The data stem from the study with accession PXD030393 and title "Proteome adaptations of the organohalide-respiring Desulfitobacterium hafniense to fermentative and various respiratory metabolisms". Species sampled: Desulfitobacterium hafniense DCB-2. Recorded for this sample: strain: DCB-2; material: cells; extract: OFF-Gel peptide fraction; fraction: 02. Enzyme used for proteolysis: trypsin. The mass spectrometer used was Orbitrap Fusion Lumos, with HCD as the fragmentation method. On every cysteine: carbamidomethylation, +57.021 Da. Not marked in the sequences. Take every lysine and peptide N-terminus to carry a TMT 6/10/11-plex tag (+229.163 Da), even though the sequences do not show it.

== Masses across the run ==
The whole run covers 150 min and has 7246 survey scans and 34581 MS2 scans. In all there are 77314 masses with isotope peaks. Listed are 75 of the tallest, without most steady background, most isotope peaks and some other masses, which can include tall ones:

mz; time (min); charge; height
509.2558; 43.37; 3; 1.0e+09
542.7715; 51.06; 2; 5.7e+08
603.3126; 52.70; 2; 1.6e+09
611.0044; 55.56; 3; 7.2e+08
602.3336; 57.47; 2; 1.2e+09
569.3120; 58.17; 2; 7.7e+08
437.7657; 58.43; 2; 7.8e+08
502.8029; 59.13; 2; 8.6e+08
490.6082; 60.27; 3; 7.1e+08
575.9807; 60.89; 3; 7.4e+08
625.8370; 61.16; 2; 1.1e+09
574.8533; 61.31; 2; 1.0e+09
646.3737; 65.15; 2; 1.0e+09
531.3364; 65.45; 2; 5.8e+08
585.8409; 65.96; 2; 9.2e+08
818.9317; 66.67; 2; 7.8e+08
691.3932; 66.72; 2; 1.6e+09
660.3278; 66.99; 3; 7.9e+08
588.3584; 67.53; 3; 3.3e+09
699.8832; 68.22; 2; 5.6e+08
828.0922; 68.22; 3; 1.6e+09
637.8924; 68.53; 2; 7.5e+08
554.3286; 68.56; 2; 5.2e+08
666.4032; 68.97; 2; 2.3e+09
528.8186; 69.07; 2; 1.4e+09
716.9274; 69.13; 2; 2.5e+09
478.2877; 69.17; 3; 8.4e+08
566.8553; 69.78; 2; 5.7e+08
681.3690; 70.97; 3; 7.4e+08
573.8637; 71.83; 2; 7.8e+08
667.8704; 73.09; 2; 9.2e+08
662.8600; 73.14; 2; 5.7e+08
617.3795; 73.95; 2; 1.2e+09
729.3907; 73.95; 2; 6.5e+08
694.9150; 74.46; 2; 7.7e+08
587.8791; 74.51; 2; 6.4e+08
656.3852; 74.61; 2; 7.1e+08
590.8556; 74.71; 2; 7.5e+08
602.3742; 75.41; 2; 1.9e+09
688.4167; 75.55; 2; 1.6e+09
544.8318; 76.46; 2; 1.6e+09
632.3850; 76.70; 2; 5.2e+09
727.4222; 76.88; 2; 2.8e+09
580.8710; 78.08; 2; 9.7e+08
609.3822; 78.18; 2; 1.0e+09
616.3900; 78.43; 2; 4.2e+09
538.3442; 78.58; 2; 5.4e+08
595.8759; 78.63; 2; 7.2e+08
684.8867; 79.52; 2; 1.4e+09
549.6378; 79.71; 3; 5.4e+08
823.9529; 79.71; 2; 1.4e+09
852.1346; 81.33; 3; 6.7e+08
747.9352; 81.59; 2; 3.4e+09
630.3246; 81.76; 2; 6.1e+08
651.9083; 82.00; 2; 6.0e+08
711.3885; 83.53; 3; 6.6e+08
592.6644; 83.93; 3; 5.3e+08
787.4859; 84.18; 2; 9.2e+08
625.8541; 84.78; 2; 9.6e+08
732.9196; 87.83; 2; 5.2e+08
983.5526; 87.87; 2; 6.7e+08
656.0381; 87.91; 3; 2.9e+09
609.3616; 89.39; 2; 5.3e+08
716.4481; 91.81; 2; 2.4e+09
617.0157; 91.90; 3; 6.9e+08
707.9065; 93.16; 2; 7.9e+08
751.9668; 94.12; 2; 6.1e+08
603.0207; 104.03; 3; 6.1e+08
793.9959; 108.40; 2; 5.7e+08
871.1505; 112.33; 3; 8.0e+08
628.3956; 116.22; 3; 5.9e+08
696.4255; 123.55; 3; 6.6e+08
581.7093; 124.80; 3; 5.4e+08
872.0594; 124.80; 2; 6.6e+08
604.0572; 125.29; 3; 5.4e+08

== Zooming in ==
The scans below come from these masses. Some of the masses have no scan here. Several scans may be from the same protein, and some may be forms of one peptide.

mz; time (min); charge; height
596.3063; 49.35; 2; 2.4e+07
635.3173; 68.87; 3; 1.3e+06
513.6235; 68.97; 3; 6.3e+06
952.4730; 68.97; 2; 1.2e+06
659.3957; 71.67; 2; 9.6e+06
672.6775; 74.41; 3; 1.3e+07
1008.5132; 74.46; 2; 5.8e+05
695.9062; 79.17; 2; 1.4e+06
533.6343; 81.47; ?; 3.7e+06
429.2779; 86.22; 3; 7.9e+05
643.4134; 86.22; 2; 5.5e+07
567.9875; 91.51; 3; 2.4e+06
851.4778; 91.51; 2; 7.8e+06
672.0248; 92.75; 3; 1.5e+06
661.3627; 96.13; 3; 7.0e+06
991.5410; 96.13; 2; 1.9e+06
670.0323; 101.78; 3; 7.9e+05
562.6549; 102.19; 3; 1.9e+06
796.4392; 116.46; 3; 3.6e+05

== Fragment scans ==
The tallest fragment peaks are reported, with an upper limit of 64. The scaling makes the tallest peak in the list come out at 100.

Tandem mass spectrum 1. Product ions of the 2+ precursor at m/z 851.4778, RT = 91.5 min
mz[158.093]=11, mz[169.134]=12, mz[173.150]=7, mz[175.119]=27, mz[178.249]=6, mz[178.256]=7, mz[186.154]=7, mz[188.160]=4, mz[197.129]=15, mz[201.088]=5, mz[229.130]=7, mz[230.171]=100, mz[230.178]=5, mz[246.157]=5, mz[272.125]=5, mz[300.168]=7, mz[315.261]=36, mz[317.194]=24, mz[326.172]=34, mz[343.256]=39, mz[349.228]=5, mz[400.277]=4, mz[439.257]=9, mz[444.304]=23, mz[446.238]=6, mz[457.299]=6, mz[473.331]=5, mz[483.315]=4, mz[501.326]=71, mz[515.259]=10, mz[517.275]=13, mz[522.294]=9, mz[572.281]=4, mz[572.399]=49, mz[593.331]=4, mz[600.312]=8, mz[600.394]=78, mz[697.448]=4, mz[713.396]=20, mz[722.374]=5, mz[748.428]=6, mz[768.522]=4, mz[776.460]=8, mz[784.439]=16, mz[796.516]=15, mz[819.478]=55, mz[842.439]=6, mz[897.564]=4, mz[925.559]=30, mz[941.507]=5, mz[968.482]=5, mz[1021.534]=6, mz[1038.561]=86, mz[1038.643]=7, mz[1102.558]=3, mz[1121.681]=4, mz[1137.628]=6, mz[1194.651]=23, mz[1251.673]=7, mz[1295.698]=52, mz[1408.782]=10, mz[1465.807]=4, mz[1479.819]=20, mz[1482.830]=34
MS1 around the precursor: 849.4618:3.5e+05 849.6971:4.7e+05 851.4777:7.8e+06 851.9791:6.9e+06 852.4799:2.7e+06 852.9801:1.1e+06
Ion assignments: whole tag (230.171), y10-CH4SO (1038.561), b4 (600.394), b3 (501.326), p-CH4SO++ (819.478), y13-CH4SO (1295.698), a4 (572.399), b1 (343.256), a1 (315.261), PVE internal (326.172), b7 (925.559), y1 (175.119), y3 (317.194), y12-CH4SO (1194.651), b2 (444.304), y7-CH4SO (713.396), b6 (796.516), y5 (517.275), y1-NH3 (158.093), PVEL internal (439.257), y6-CH4SO (600.312), y2-NH3 (229.130), y3-NH3 (300.168), b8 (1038.643), y11-CH4SO (1137.628), y8-CH4SO (842.439), y4 (446.238), AEA internal (272.125), y9-CH4SO (941.507), y2 (246.157), a3 (473.331), b3-H2O (483.315), a7 (897.564), b5 (697.448), a6 (768.522), b9-CH4SO (1121.681), y10 (1102.558)
Leading candidate: ITGVPVELM[Oxidation]AEAAR (99%)
From: Formate dehydrogenase, alpha subunit (Dhaf_1398, B8FNS9)

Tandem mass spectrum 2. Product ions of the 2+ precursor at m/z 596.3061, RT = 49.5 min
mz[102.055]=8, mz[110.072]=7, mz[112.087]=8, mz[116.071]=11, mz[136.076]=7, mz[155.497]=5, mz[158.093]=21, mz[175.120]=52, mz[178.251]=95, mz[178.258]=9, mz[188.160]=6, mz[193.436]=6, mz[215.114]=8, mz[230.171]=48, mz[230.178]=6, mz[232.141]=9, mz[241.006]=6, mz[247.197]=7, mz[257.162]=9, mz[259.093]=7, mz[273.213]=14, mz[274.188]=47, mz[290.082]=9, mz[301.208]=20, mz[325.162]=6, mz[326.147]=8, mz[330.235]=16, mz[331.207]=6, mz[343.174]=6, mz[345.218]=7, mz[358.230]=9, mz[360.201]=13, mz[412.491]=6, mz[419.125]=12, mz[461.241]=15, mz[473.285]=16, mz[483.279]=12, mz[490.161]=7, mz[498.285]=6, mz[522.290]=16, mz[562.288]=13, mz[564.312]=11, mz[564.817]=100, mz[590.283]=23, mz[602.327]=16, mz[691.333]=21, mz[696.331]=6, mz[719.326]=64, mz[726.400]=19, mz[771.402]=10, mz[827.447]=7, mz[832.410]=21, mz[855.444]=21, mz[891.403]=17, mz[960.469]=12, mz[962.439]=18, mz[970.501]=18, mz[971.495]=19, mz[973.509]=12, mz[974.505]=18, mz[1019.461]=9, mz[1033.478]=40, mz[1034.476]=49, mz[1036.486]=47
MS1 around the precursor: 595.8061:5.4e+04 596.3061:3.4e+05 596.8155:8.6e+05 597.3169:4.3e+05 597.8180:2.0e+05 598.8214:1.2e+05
Ion assignments: b4 (719.326), y1 (175.120), whole tag (230.171), b3 (590.283), a4 (691.333), b5 (832.410), y1-NH3 (158.093), b1 (301.208), y7 (891.403), y4 (473.285), y5 (602.327), b2 (461.241), a1 (273.213), a3 (562.288), y3 (360.201), b6 (960.469), CEE internal (419.125), y2 (232.141), y2-NH3 (215.114), Imm-E (102.055), Imm-R-NH3 (112.087), y3-NH3 (343.174)
Leading candidate: ACEEIQGR (99%)
From: Formate dehydrogenase, alpha subunit (Dhaf_1398, B8FNS9)

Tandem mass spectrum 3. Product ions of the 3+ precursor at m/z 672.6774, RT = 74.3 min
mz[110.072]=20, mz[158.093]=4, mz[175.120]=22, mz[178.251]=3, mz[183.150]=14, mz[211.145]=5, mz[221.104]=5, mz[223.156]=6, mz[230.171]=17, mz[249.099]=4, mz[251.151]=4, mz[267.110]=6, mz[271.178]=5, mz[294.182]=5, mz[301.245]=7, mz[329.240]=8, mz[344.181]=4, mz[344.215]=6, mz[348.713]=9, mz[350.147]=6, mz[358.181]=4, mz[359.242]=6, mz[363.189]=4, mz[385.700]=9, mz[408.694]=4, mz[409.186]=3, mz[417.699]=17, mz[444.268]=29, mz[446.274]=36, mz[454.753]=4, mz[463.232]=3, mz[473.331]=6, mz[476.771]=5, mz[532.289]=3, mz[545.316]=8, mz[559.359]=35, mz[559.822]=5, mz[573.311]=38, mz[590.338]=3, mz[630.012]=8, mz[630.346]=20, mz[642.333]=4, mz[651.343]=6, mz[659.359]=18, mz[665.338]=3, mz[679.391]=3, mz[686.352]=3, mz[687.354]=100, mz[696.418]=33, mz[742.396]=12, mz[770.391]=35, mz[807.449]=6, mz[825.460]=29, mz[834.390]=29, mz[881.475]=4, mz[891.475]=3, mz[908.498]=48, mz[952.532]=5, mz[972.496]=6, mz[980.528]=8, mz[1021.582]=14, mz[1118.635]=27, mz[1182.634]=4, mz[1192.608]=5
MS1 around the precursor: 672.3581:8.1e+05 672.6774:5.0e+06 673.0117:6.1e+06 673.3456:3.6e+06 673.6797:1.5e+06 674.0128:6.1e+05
Ion assignments: b4 (687.354), y8-CH4SO (908.498), b3 (573.311), y4 (446.274), y5 (559.359), b5-CH4SO (770.391), y6 (696.418), b5 (834.390), b2 (444.268), y7 (825.460), y10-CH4SO (1118.635), y1 (175.120), Imm-H (110.072), a4 (659.359), whole tag (230.171), PL-CO internal (183.150), y9-CH4SO (1021.582), y6++ (348.713), b1 (329.240), b7-CH4SO (980.528), a3 (545.316), a1 (301.245), EH internal (267.110), y3 (359.242), HI-CO internal (223.156), y8 (972.496), p-CH4SO+++ (651.343), y7-H2O (807.449), y2-NH3 (271.178), PL internal (211.145), HI internal (251.151), y10 (1182.634), EH-H2O internal (249.099), M[Oxidation]PL internal (358.181), y1-NH3 (158.093), y6-NH3 (679.391), y11++ (665.338)
Leading candidate: VDENM[Oxidation]PLM[Oxidation]EHISALR (99%)
From: Sec-independent protein translocase protein TatC (tatC, B8G2N1)

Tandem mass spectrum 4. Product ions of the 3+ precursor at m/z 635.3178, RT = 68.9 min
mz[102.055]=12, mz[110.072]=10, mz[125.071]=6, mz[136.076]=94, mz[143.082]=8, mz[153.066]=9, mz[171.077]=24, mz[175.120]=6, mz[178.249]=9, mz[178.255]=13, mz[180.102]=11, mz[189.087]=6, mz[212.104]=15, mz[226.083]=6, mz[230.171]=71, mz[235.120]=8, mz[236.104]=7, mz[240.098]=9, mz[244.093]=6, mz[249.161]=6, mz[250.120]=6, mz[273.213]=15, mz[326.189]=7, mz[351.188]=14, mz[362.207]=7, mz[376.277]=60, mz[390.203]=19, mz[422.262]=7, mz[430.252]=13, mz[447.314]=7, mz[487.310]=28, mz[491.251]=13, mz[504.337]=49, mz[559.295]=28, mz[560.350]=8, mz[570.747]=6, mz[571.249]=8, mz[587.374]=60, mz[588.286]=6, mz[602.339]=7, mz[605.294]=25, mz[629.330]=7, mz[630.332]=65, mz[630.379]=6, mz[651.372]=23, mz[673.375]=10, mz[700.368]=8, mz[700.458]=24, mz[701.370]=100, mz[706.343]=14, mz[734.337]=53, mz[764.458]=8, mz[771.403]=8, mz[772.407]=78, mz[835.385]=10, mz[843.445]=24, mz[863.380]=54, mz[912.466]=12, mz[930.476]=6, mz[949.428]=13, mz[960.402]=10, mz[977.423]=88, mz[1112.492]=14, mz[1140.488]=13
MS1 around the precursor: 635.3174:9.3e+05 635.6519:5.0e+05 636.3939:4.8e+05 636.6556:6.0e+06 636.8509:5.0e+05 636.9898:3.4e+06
Ion assignments: Imm-Y (136.076), b6 (977.423), whole tag (230.171), y3-CH4SO (587.374), y1 (376.277), b5 (863.380), b4 (734.337), y2 (504.337), y2-NH3 (487.310), b3 (605.294), y4-CH4SO (700.458), y3 (651.372), b1 (390.203), a4 (706.343), a7 (1112.492), a6 (949.428), b7 (1140.488), b2 (491.251), Imm-E (102.055), a5 (835.385), b6-NH3 (960.402), y4 (764.458), a1 (362.207), y3++ (326.189)
Leading candidate: CTNEENYLM[Oxidation]QK (99%)
From: Formate dehydrogenase, alpha subunit (Dhaf_1398, B8FNS9)

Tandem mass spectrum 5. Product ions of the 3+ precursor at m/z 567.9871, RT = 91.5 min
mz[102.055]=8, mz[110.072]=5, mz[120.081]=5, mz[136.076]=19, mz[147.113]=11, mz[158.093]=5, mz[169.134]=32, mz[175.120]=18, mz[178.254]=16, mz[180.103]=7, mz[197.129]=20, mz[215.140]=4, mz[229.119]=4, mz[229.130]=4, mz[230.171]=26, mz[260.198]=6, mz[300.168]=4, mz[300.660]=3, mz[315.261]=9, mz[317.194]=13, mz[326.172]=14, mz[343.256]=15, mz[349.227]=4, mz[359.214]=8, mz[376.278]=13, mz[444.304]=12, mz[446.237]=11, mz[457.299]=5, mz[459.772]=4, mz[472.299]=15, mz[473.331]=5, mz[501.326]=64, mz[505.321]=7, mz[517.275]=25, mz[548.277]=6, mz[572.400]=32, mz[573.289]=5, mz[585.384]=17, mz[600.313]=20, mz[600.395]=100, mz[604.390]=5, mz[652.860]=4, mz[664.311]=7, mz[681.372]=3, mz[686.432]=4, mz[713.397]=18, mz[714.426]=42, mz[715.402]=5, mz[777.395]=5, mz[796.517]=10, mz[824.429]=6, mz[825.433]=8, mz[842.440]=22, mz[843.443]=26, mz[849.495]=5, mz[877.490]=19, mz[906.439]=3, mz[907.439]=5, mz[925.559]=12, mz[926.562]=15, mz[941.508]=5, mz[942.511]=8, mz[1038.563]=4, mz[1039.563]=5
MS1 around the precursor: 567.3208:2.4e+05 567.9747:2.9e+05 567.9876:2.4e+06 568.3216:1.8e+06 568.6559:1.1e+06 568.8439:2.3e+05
The same neutral mass as scan 1, in a different charge state and at about the same time. Recurring here: scan 1's b3, b4, b6, b7, y1, y3, y4 and y5.
Ion assignments: b4 (600.395), b3 (501.326), a4 (572.400), whole tag (230.171), y5 (517.275), y8-CH4SO (842.440), y6-CH4SO (600.313), y7-CH4SO (713.397), y1 (175.120), b1 (343.256), PVE internal (326.172), y3 (317.194), b2 (444.304), b7 (925.559), y4 (446.237), b6 (796.517), a1 (315.261), Imm-E (102.055), y6 (664.311), y1-NH3 (158.093), y9-CH4SO (941.508), a3 (473.331), y7 (777.395), y3-NH3 (300.168), y10-CH4SO (1038.563), y2-NH3 (229.130), y8 (906.439)
Leading candidate: ITGVPVELM[Oxidation]AEAAR (99%)
From: Formate dehydrogenase, alpha subunit (Dhaf_1398, B8FNS9)

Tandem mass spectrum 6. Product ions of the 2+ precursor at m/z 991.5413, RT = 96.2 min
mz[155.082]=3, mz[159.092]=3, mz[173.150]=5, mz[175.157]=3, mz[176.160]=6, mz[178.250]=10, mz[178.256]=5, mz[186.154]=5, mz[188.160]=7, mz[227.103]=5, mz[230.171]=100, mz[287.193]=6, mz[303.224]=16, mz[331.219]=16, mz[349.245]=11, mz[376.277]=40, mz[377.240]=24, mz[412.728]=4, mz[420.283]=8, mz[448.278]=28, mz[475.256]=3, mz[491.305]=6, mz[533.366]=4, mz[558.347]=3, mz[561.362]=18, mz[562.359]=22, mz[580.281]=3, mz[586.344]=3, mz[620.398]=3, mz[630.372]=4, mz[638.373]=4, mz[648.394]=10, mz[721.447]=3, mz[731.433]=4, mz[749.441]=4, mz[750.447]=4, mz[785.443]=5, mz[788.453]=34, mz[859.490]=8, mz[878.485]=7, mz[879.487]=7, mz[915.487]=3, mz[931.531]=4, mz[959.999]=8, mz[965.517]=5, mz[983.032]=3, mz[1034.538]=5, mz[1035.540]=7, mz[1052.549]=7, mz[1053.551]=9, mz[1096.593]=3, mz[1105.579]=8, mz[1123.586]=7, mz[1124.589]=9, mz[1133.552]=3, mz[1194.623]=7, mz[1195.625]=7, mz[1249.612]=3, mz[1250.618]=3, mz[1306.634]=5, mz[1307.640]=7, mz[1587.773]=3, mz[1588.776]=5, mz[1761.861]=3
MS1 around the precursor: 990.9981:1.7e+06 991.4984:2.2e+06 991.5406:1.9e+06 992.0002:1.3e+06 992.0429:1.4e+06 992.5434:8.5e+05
Ion assignments: whole tag (230.171), y1 (376.277), y4 (788.453), b2 (448.278), b1 (377.240), y2 (562.359), b3 (561.362), a1 (349.245), b4 (648.394), b9 iso1 (1124.589), b8 iso1 (1053.551), b9-H2O (1105.579), y5 (859.490), a2 (420.283), b10 iso1 (1195.625), b6 iso1 (879.487), b10 (1194.623), b8 (1052.549), b6 (878.485), b9 (1123.586), b7 (965.517), PE internal (227.103), b13-H2O (1588.776), b8-H2O (1034.538), a3 (533.366), b5-H2O (731.433), b5 (749.441), a4 (620.398), a5 (721.447), p-NH3++ (983.032), Imm-W (159.092)
Leading candidate: FALSTESSAAPEWK (99%)
From: Probable nitronate monooxygenase (Dhaf_3815, B8FRS1)

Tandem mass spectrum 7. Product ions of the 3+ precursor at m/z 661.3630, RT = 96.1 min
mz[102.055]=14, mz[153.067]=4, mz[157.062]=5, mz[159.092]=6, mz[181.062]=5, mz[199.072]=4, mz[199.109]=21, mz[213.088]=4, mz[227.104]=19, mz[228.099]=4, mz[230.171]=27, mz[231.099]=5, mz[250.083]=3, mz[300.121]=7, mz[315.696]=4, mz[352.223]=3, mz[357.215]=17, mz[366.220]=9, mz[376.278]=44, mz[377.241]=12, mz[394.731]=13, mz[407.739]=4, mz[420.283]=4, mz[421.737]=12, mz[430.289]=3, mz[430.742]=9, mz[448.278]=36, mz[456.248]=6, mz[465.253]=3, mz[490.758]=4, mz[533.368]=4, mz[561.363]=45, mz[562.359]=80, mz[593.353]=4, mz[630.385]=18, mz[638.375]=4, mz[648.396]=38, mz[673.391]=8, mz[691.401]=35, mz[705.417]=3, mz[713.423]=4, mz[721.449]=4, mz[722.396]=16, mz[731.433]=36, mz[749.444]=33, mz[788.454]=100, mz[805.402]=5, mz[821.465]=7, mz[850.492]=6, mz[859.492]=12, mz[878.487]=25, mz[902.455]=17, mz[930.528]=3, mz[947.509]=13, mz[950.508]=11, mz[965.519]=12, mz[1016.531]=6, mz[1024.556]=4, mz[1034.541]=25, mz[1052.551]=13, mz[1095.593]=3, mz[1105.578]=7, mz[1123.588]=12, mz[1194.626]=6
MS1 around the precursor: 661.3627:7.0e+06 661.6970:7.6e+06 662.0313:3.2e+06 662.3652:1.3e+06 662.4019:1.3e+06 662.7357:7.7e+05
Same neutral mass as scan 6, in a different charge state and at about the same time. Recurring here: scan 6's b7, b8, b9, b10, y1, y2, y4 and y5.
Ion assignments: y4 (788.454), y2 (562.359), b3 (561.363), y1 (376.278), b4 (648.396), b2 (448.278), b5-H2O (731.433), y3 (691.401), b5 (749.444), whole tag (230.171), b6 (878.487), b8-H2O (1034.541), PE-CO internal (199.109), PE internal (227.104), b4-H2O (630.385), Imm-E (102.055), b8 (1052.551), b7-H2O (947.509), y4++ (394.731), y5-NH3++ (421.737), b1 (377.241), y5 (859.492), b7 (965.519), b9 (1123.588), y3-H2O (673.391), b9-H2O (1105.578), Imm-W (159.092), a6 (850.492), b10 (1194.626), TE internal (231.099), a3 (533.368), a5 (721.449), a2 (420.283), TE-H2O internal (213.088), a8 (1024.556), a9 (1095.593), y6 (930.528)
Leading candidate: FALSTESSAAPEWK (99%)
From: Probable nitronate monooxygenase (Dhaf_3815, B8FRS1)

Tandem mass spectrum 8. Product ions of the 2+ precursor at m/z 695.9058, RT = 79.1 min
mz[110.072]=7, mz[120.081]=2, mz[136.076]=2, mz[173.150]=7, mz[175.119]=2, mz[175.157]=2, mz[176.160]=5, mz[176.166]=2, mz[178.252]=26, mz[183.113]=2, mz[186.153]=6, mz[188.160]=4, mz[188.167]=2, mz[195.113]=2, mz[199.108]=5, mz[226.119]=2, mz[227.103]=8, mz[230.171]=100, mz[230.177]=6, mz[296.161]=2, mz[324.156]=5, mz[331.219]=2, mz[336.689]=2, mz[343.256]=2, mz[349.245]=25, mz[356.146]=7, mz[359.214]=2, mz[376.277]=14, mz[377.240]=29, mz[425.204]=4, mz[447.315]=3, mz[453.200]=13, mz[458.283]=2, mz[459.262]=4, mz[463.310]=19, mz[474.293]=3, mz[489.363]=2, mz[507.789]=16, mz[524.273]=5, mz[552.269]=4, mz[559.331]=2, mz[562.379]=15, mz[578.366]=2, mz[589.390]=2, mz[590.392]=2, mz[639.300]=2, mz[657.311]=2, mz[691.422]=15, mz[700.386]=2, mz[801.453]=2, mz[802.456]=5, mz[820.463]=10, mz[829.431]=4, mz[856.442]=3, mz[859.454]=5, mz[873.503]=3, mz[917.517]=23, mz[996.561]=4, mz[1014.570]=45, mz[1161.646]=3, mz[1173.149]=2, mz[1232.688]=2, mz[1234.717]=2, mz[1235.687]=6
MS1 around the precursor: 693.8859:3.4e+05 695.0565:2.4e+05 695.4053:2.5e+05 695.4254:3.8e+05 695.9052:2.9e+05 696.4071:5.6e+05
Ion assignments: whole tag (230.171), y7 (1014.570), b1 (377.240), a1 (349.245), y6 (917.517), y2 (463.310), y7++ (507.789), y3 (562.379), y4 (691.422), y1 (376.277), PPEE internal (453.200), y5 (820.463), PE internal (227.103), PEE internal (356.146), PPE internal (324.156), y5-H2O (802.456), PE-CO internal (199.108), y7-H2O (996.561), PPEEV internal (552.269), y6++ (459.262), b5 (829.431), b2 (474.293), PP internal (195.113), PPEEVS internal (639.300), b4 (700.386), Imm-F (120.081)
Leading candidate: FPPEEVSK (99%)
From: Formate dehydrogenase, alpha subunit (Dhaf_1398, B8FNS9)

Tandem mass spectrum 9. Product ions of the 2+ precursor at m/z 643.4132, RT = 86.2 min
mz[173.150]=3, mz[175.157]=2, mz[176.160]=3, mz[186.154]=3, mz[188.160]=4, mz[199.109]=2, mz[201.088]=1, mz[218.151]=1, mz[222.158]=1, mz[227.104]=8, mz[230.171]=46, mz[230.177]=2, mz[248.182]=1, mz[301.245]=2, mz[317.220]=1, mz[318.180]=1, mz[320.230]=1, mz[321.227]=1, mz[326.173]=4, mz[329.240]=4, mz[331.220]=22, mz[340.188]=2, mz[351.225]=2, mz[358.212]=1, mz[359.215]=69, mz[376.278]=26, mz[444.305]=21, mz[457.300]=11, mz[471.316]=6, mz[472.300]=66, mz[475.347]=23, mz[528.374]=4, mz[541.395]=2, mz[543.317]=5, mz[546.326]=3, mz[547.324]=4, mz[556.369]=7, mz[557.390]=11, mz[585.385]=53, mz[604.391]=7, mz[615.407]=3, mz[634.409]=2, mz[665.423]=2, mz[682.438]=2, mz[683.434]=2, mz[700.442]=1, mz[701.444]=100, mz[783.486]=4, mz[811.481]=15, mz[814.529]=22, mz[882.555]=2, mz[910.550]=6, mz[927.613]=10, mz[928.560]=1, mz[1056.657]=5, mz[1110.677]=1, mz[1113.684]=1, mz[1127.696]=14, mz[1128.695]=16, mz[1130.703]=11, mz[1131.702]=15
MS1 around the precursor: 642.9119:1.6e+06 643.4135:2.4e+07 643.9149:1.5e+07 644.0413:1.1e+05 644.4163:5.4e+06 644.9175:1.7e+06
Ion assignments: y4 (701.444), b1 (359.215), b2 (472.300), b3 (585.385), whole tag (230.171), y1 (376.278), y2 (475.347), y5 (814.529), a1 (331.220), a2 (444.305), b5 (811.481), a3 (557.390), y6 (927.613), PE internal (227.104), y3 (604.391), b6 (910.550), PEV internal (326.173), a5 (783.486), PE-CO internal (199.109), a6 (882.555), p-H2O++ (634.409), y4-H2O (683.434), LPE internal (340.188), y4++ (351.225), b4 (682.438)
Leading candidate: EILPEVK (99%)
From: Probable nitronate monooxygenase (Dhaf_3815, B8FRS1)

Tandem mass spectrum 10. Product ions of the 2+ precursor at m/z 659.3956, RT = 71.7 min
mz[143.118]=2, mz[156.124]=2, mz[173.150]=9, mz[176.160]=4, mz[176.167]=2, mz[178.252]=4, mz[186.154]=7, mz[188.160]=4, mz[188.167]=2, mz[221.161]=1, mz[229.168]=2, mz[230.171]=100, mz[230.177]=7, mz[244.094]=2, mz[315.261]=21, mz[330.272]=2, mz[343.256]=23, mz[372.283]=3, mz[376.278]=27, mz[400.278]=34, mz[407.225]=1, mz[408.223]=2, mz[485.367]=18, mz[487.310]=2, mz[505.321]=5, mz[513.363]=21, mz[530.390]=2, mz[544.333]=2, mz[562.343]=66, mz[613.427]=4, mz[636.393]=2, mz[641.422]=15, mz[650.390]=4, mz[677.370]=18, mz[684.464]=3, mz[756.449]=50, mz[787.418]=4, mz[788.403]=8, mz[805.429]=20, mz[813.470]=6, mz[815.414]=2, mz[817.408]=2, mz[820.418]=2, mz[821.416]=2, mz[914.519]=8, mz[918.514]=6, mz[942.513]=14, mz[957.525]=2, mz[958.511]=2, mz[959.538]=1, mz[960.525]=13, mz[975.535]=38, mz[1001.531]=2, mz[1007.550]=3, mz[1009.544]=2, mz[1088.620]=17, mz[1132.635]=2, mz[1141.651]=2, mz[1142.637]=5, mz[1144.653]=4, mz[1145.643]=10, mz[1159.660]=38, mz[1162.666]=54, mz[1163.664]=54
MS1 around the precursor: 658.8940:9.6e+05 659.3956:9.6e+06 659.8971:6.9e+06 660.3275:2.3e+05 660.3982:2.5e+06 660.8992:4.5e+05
Ion assignments: whole tag (230.171), y3 (562.343), b5 (756.449), y7 (975.535), b2 (400.278), y1 (376.278), b1 (343.256), b3 (513.363), a1 (315.261), y5 (805.429), a3 (485.367), y4 (677.370), b4 (641.422), b7 (942.513), y5-NH3 (788.403), a7 (914.519), y6 (918.514), b6 (813.470), y2 (505.321), p-H2O++ (650.390), a4 (613.427), y5-H2O (787.418), a2 (372.283), y7-H2O (957.525), y2-H2O (487.310), QD internal (244.094), y7-NH3 (958.511), y3-H2O (544.333)
Leading candidate: LGIQDGEK (99%)
From: Formate dehydrogenase, alpha subunit (Dhaf_1398, B8FNS9)

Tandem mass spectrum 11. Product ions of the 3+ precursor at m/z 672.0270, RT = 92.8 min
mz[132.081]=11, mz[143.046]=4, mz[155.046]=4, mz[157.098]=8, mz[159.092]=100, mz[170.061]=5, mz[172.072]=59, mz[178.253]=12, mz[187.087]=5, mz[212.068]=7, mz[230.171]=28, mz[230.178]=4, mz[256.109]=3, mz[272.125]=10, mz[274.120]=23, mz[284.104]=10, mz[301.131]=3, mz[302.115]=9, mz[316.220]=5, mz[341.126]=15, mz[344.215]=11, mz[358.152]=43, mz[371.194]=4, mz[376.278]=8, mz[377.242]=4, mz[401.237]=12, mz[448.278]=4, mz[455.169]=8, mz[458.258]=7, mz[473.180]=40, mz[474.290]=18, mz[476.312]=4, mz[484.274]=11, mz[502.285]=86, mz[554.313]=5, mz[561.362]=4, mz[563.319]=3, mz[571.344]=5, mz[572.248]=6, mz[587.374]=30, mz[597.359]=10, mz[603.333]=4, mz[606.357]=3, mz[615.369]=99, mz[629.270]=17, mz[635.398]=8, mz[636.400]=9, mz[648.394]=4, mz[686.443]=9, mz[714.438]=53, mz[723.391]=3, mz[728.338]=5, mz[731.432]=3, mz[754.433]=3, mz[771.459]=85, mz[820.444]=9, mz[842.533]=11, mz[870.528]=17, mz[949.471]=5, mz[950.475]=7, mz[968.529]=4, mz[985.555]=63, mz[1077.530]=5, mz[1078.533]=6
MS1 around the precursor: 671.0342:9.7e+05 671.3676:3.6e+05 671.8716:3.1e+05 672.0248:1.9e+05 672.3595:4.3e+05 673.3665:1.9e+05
Ion assignments: Imm-W (159.092), whole tag (230.171), y4 (820.444), y1 (376.278), b3 (561.362), b4 (648.394), b1 (377.242), b2 (448.278), b5-H2O (731.432), y3 (723.391)
Leading candidate: FALSTESSAAPEW[Dioxidation]K (40%)
From: Probable nitronate monooxygenase (Dhaf_3815, B8FRS1), if the peptide is right

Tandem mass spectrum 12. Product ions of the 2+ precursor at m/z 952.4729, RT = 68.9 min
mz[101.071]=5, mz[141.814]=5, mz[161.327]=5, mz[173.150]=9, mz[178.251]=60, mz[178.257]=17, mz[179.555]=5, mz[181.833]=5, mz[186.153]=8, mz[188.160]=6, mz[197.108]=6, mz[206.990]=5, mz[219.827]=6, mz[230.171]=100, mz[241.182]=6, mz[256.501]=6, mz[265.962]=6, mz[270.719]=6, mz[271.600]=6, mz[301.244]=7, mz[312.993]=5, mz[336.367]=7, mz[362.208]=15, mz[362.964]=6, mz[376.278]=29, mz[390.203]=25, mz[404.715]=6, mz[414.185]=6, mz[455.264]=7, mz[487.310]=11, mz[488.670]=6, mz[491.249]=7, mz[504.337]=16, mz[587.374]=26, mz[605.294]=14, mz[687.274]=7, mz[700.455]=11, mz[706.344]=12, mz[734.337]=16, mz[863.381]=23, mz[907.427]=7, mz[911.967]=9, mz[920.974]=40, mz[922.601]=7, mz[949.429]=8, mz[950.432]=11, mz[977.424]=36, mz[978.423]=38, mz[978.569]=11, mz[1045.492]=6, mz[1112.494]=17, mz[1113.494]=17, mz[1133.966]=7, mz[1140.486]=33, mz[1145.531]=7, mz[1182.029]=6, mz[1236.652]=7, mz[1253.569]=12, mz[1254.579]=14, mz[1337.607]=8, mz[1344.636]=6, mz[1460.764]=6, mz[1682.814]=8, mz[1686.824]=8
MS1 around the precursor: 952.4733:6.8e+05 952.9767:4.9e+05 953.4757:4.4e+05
Same neutral mass as scan 4, in a different charge state and at about the same time. Recurring here: scan 4's b2, b3, b4, b5, b6, b7, y1 and y2.
Ion assignments: whole tag (230.171), b6 iso1 (978.423), b6 (977.424), b7 (1140.486), y1 (376.278), y3-CH4SO (587.374), b1 (390.203), b5 (863.381), a7 iso1 (1113.494), a7 (1112.494), b4 (734.337), y2 (504.337), a1 (362.208), b3 (605.294), b8 iso1 (1254.579), a4 (706.344), b8 (1253.569), y4-CH4SO (700.455), y2-NH3 (487.310), a6 (949.429), b2 (491.249), Imm-Q (101.071)
Leading candidate: CTNEENYLM[Oxidation]QK (99%)
From: Formate dehydrogenase, alpha subunit (Dhaf_1398, B8FNS9)

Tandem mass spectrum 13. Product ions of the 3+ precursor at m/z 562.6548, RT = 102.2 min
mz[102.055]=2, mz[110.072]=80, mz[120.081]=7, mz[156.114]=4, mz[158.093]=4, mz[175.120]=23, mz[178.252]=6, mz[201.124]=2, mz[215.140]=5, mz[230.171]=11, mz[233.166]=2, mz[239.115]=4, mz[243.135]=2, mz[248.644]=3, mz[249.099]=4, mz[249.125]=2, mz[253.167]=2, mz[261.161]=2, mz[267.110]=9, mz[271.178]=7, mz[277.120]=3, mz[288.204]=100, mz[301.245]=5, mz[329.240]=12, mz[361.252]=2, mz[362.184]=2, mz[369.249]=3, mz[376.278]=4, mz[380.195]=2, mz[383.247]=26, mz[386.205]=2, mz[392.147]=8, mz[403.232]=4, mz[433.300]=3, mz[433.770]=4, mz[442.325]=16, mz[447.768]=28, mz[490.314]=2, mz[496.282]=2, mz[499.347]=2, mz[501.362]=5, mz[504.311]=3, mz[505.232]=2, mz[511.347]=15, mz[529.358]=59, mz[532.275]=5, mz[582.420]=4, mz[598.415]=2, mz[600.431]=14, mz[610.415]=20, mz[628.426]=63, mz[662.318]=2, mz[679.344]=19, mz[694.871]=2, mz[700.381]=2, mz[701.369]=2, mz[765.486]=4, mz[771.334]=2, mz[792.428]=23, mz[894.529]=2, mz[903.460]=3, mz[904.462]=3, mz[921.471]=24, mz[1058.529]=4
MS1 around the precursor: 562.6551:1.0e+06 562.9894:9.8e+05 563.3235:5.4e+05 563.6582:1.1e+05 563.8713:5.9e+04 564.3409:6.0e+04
Ion assignments: y2 (288.204), Imm-H (110.072), b4 (628.426), b3 (529.358), b6++ (447.768), b5++ (383.247), y7 (921.471), y1 (175.120), y6 (792.428), b4-H2O (610.415), y5 (679.344), b2 (442.325), b3-H2O (511.347), a4 (600.431), b1 (329.240), whole tag (230.171), HE internal (267.110), FED internal (392.147), Imm-F (120.081), y2-NH3 (271.178), a1 (301.245), y4 (532.275), a3 (501.362), EI-CO internal (215.140), y8 (1058.529), y3 (403.232), HE-CO internal (239.115), b5 (765.486), y1-NH3 (158.093), HE-H2O internal (249.099), FE internal (277.120), y7-H2O iso1 (904.462), y7-H2O (903.460), b7++ (504.311), LS internal (201.124), IFED internal (505.232), HEI-H2O internal (362.184), b6 (894.529), EI internal (243.135), IF-CO internal (233.166), IF internal (261.161), HEI internal (380.195), y5-NH3 (662.318), Imm-E (102.055), FE-CO internal (249.125), y3-NH3 (386.205)
Leading candidate: VLSVHEIFEDIR (99%)
From: Probable nitronate monooxygenase (Dhaf_3815, B8FRS1)

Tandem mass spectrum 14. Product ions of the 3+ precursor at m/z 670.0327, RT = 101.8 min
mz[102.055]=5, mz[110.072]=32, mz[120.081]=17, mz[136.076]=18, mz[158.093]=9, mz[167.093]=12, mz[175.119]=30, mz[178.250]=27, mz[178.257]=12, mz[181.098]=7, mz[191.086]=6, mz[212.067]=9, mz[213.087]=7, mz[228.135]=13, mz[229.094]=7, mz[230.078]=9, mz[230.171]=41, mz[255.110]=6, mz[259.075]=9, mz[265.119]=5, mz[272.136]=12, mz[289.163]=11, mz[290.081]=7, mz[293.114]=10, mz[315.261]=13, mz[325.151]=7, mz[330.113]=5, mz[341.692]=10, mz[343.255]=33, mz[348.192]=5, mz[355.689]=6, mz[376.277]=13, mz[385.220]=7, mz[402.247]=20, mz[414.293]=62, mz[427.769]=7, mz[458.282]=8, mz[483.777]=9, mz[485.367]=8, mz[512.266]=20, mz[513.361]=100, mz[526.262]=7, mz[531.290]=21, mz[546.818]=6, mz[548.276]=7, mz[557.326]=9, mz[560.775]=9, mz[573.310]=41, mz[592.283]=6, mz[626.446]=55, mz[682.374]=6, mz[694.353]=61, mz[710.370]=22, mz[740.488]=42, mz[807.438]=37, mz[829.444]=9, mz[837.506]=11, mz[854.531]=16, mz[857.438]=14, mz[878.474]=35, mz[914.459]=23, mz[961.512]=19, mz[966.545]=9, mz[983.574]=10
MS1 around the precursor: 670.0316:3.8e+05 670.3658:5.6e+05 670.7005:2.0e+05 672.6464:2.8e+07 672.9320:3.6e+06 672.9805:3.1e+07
Ion assignments: b3 (513.361), b2 (414.293), y5 (694.353), b4 (626.446), b5 (740.488), whole tag (230.171), y6 (807.438), y7 (878.474), b1 (343.255), y1 (175.119), y4 (531.290), y3 (402.247), y8-CH4SO (961.512), Imm-Y (136.076), b6 (854.531), a1 (315.261), LN internal (228.135), y2-NH3 (272.136), y2 (289.163), b6-NH3 (837.506), b7 (983.574), YE internal (293.114), y1-NH3 (158.093), b7-NH3 (966.545), a3 (485.367), y3-NH3 (385.220), NN internal (229.094), Imm-E (102.055), ALY internal (348.192), YE-CO internal (265.119)
Leading candidate: LAVLNNEM[Oxidation]ALYELNR (99%)
From: Ferric uptake regulator, Fur family (Dhaf_0045, B8FY09)

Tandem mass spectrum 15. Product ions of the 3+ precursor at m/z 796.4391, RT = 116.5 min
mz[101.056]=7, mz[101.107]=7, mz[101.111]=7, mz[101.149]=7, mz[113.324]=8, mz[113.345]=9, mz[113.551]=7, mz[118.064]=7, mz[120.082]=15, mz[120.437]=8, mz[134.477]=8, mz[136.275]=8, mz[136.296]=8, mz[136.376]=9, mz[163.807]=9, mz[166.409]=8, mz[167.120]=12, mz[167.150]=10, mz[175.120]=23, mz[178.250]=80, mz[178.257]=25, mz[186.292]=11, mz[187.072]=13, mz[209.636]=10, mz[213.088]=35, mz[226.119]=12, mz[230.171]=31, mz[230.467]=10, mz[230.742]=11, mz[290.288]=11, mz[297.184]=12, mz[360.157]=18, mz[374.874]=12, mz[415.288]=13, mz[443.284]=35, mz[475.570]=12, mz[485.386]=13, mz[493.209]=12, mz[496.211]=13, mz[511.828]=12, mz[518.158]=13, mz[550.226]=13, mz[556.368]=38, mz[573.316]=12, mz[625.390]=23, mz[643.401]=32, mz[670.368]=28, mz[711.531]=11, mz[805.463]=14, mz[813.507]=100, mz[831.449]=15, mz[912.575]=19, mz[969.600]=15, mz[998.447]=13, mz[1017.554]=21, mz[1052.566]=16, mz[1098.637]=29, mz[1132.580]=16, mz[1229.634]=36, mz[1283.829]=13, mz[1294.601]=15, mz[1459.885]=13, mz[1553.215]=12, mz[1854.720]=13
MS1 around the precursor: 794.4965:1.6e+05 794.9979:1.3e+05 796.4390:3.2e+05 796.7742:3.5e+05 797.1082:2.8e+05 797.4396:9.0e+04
Ion assignments: no assignments
Leading candidate: none found

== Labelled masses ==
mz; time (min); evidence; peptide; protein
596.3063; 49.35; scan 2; ACEEIQGR; Formate dehydrogenase, alpha subunit (B8FNS9)
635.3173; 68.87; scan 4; CTNEENYLM[Oxidation]QK; Formate dehydrogenase, alpha subunit (B8FNS9)
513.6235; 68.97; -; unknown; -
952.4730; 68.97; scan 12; CTNEENYLM[Oxidation]QK; Formate dehydrogenase, alpha subunit (B8FNS9)
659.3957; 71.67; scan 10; LGIQDGEK; Formate dehydrogenase, alpha subunit (B8FNS9)
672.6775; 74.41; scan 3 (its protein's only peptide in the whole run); VDENM[Oxidation]PLM[Oxidation]EHISALR; tatC (rests on one peptide)
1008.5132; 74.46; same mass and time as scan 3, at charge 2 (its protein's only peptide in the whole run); VDENM[Oxidation]PLM[Oxidation]EHISALR; tatC (rests on one peptide)
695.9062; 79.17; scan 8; FPPEEVSK; Formate dehydrogenase, alpha subunit (B8FNS9)
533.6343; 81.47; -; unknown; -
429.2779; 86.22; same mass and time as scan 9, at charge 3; EILPEVK; Probable nitronate monooxygenase (B8FRS1)
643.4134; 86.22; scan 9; EILPEVK; Probable nitronate monooxygenase (B8FRS1)
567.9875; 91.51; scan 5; ITGVPVELM[Oxidation]AEAAR; Formate dehydrogenase, alpha subunit (B8FNS9)
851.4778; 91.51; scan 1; ITGVPVELM[Oxidation]AEAAR; Formate dehydrogenase, alpha subunit (B8FNS9)
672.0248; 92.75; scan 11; FALSTESSAAPEW[Dioxidation]K (only a guess); Probable nitronate monooxygenase (B8FRS1), if the peptide is right
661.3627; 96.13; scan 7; FALSTESSAAPEWK; Probable nitronate monooxygenase (B8FRS1)
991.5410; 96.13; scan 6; FALSTESSAAPEWK; Probable nitronate monooxygenase (B8FRS1)
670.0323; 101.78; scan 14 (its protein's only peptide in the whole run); LAVLNNEM[Oxidation]ALYELNR; Ferric uptake regulator, Fur family (B8FY09) (rests on one peptide)
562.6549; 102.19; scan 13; VLSVHEIFEDIR; Probable nitronate monooxygenase (B8FRS1)
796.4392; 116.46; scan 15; unknown; -

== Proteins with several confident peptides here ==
- Scans 1, 2, 4, 5, 8, 10 and 12: 5 peptides of Formate dehydrogenase, alpha subunit (Dhaf_1398, B8FNS9). These scans cover residues 157-164, 325-335, 475-496 and 822-829 of its 893 residues.
- Scans 6, 7, 9 and 13: 3 peptides of Probable nitronate monooxygenase (Dhaf_3815, B8FRS1). These scans cover residues 156-162, 198-211 and 297-308 of its 314 residues. Scan 11 may belong here too.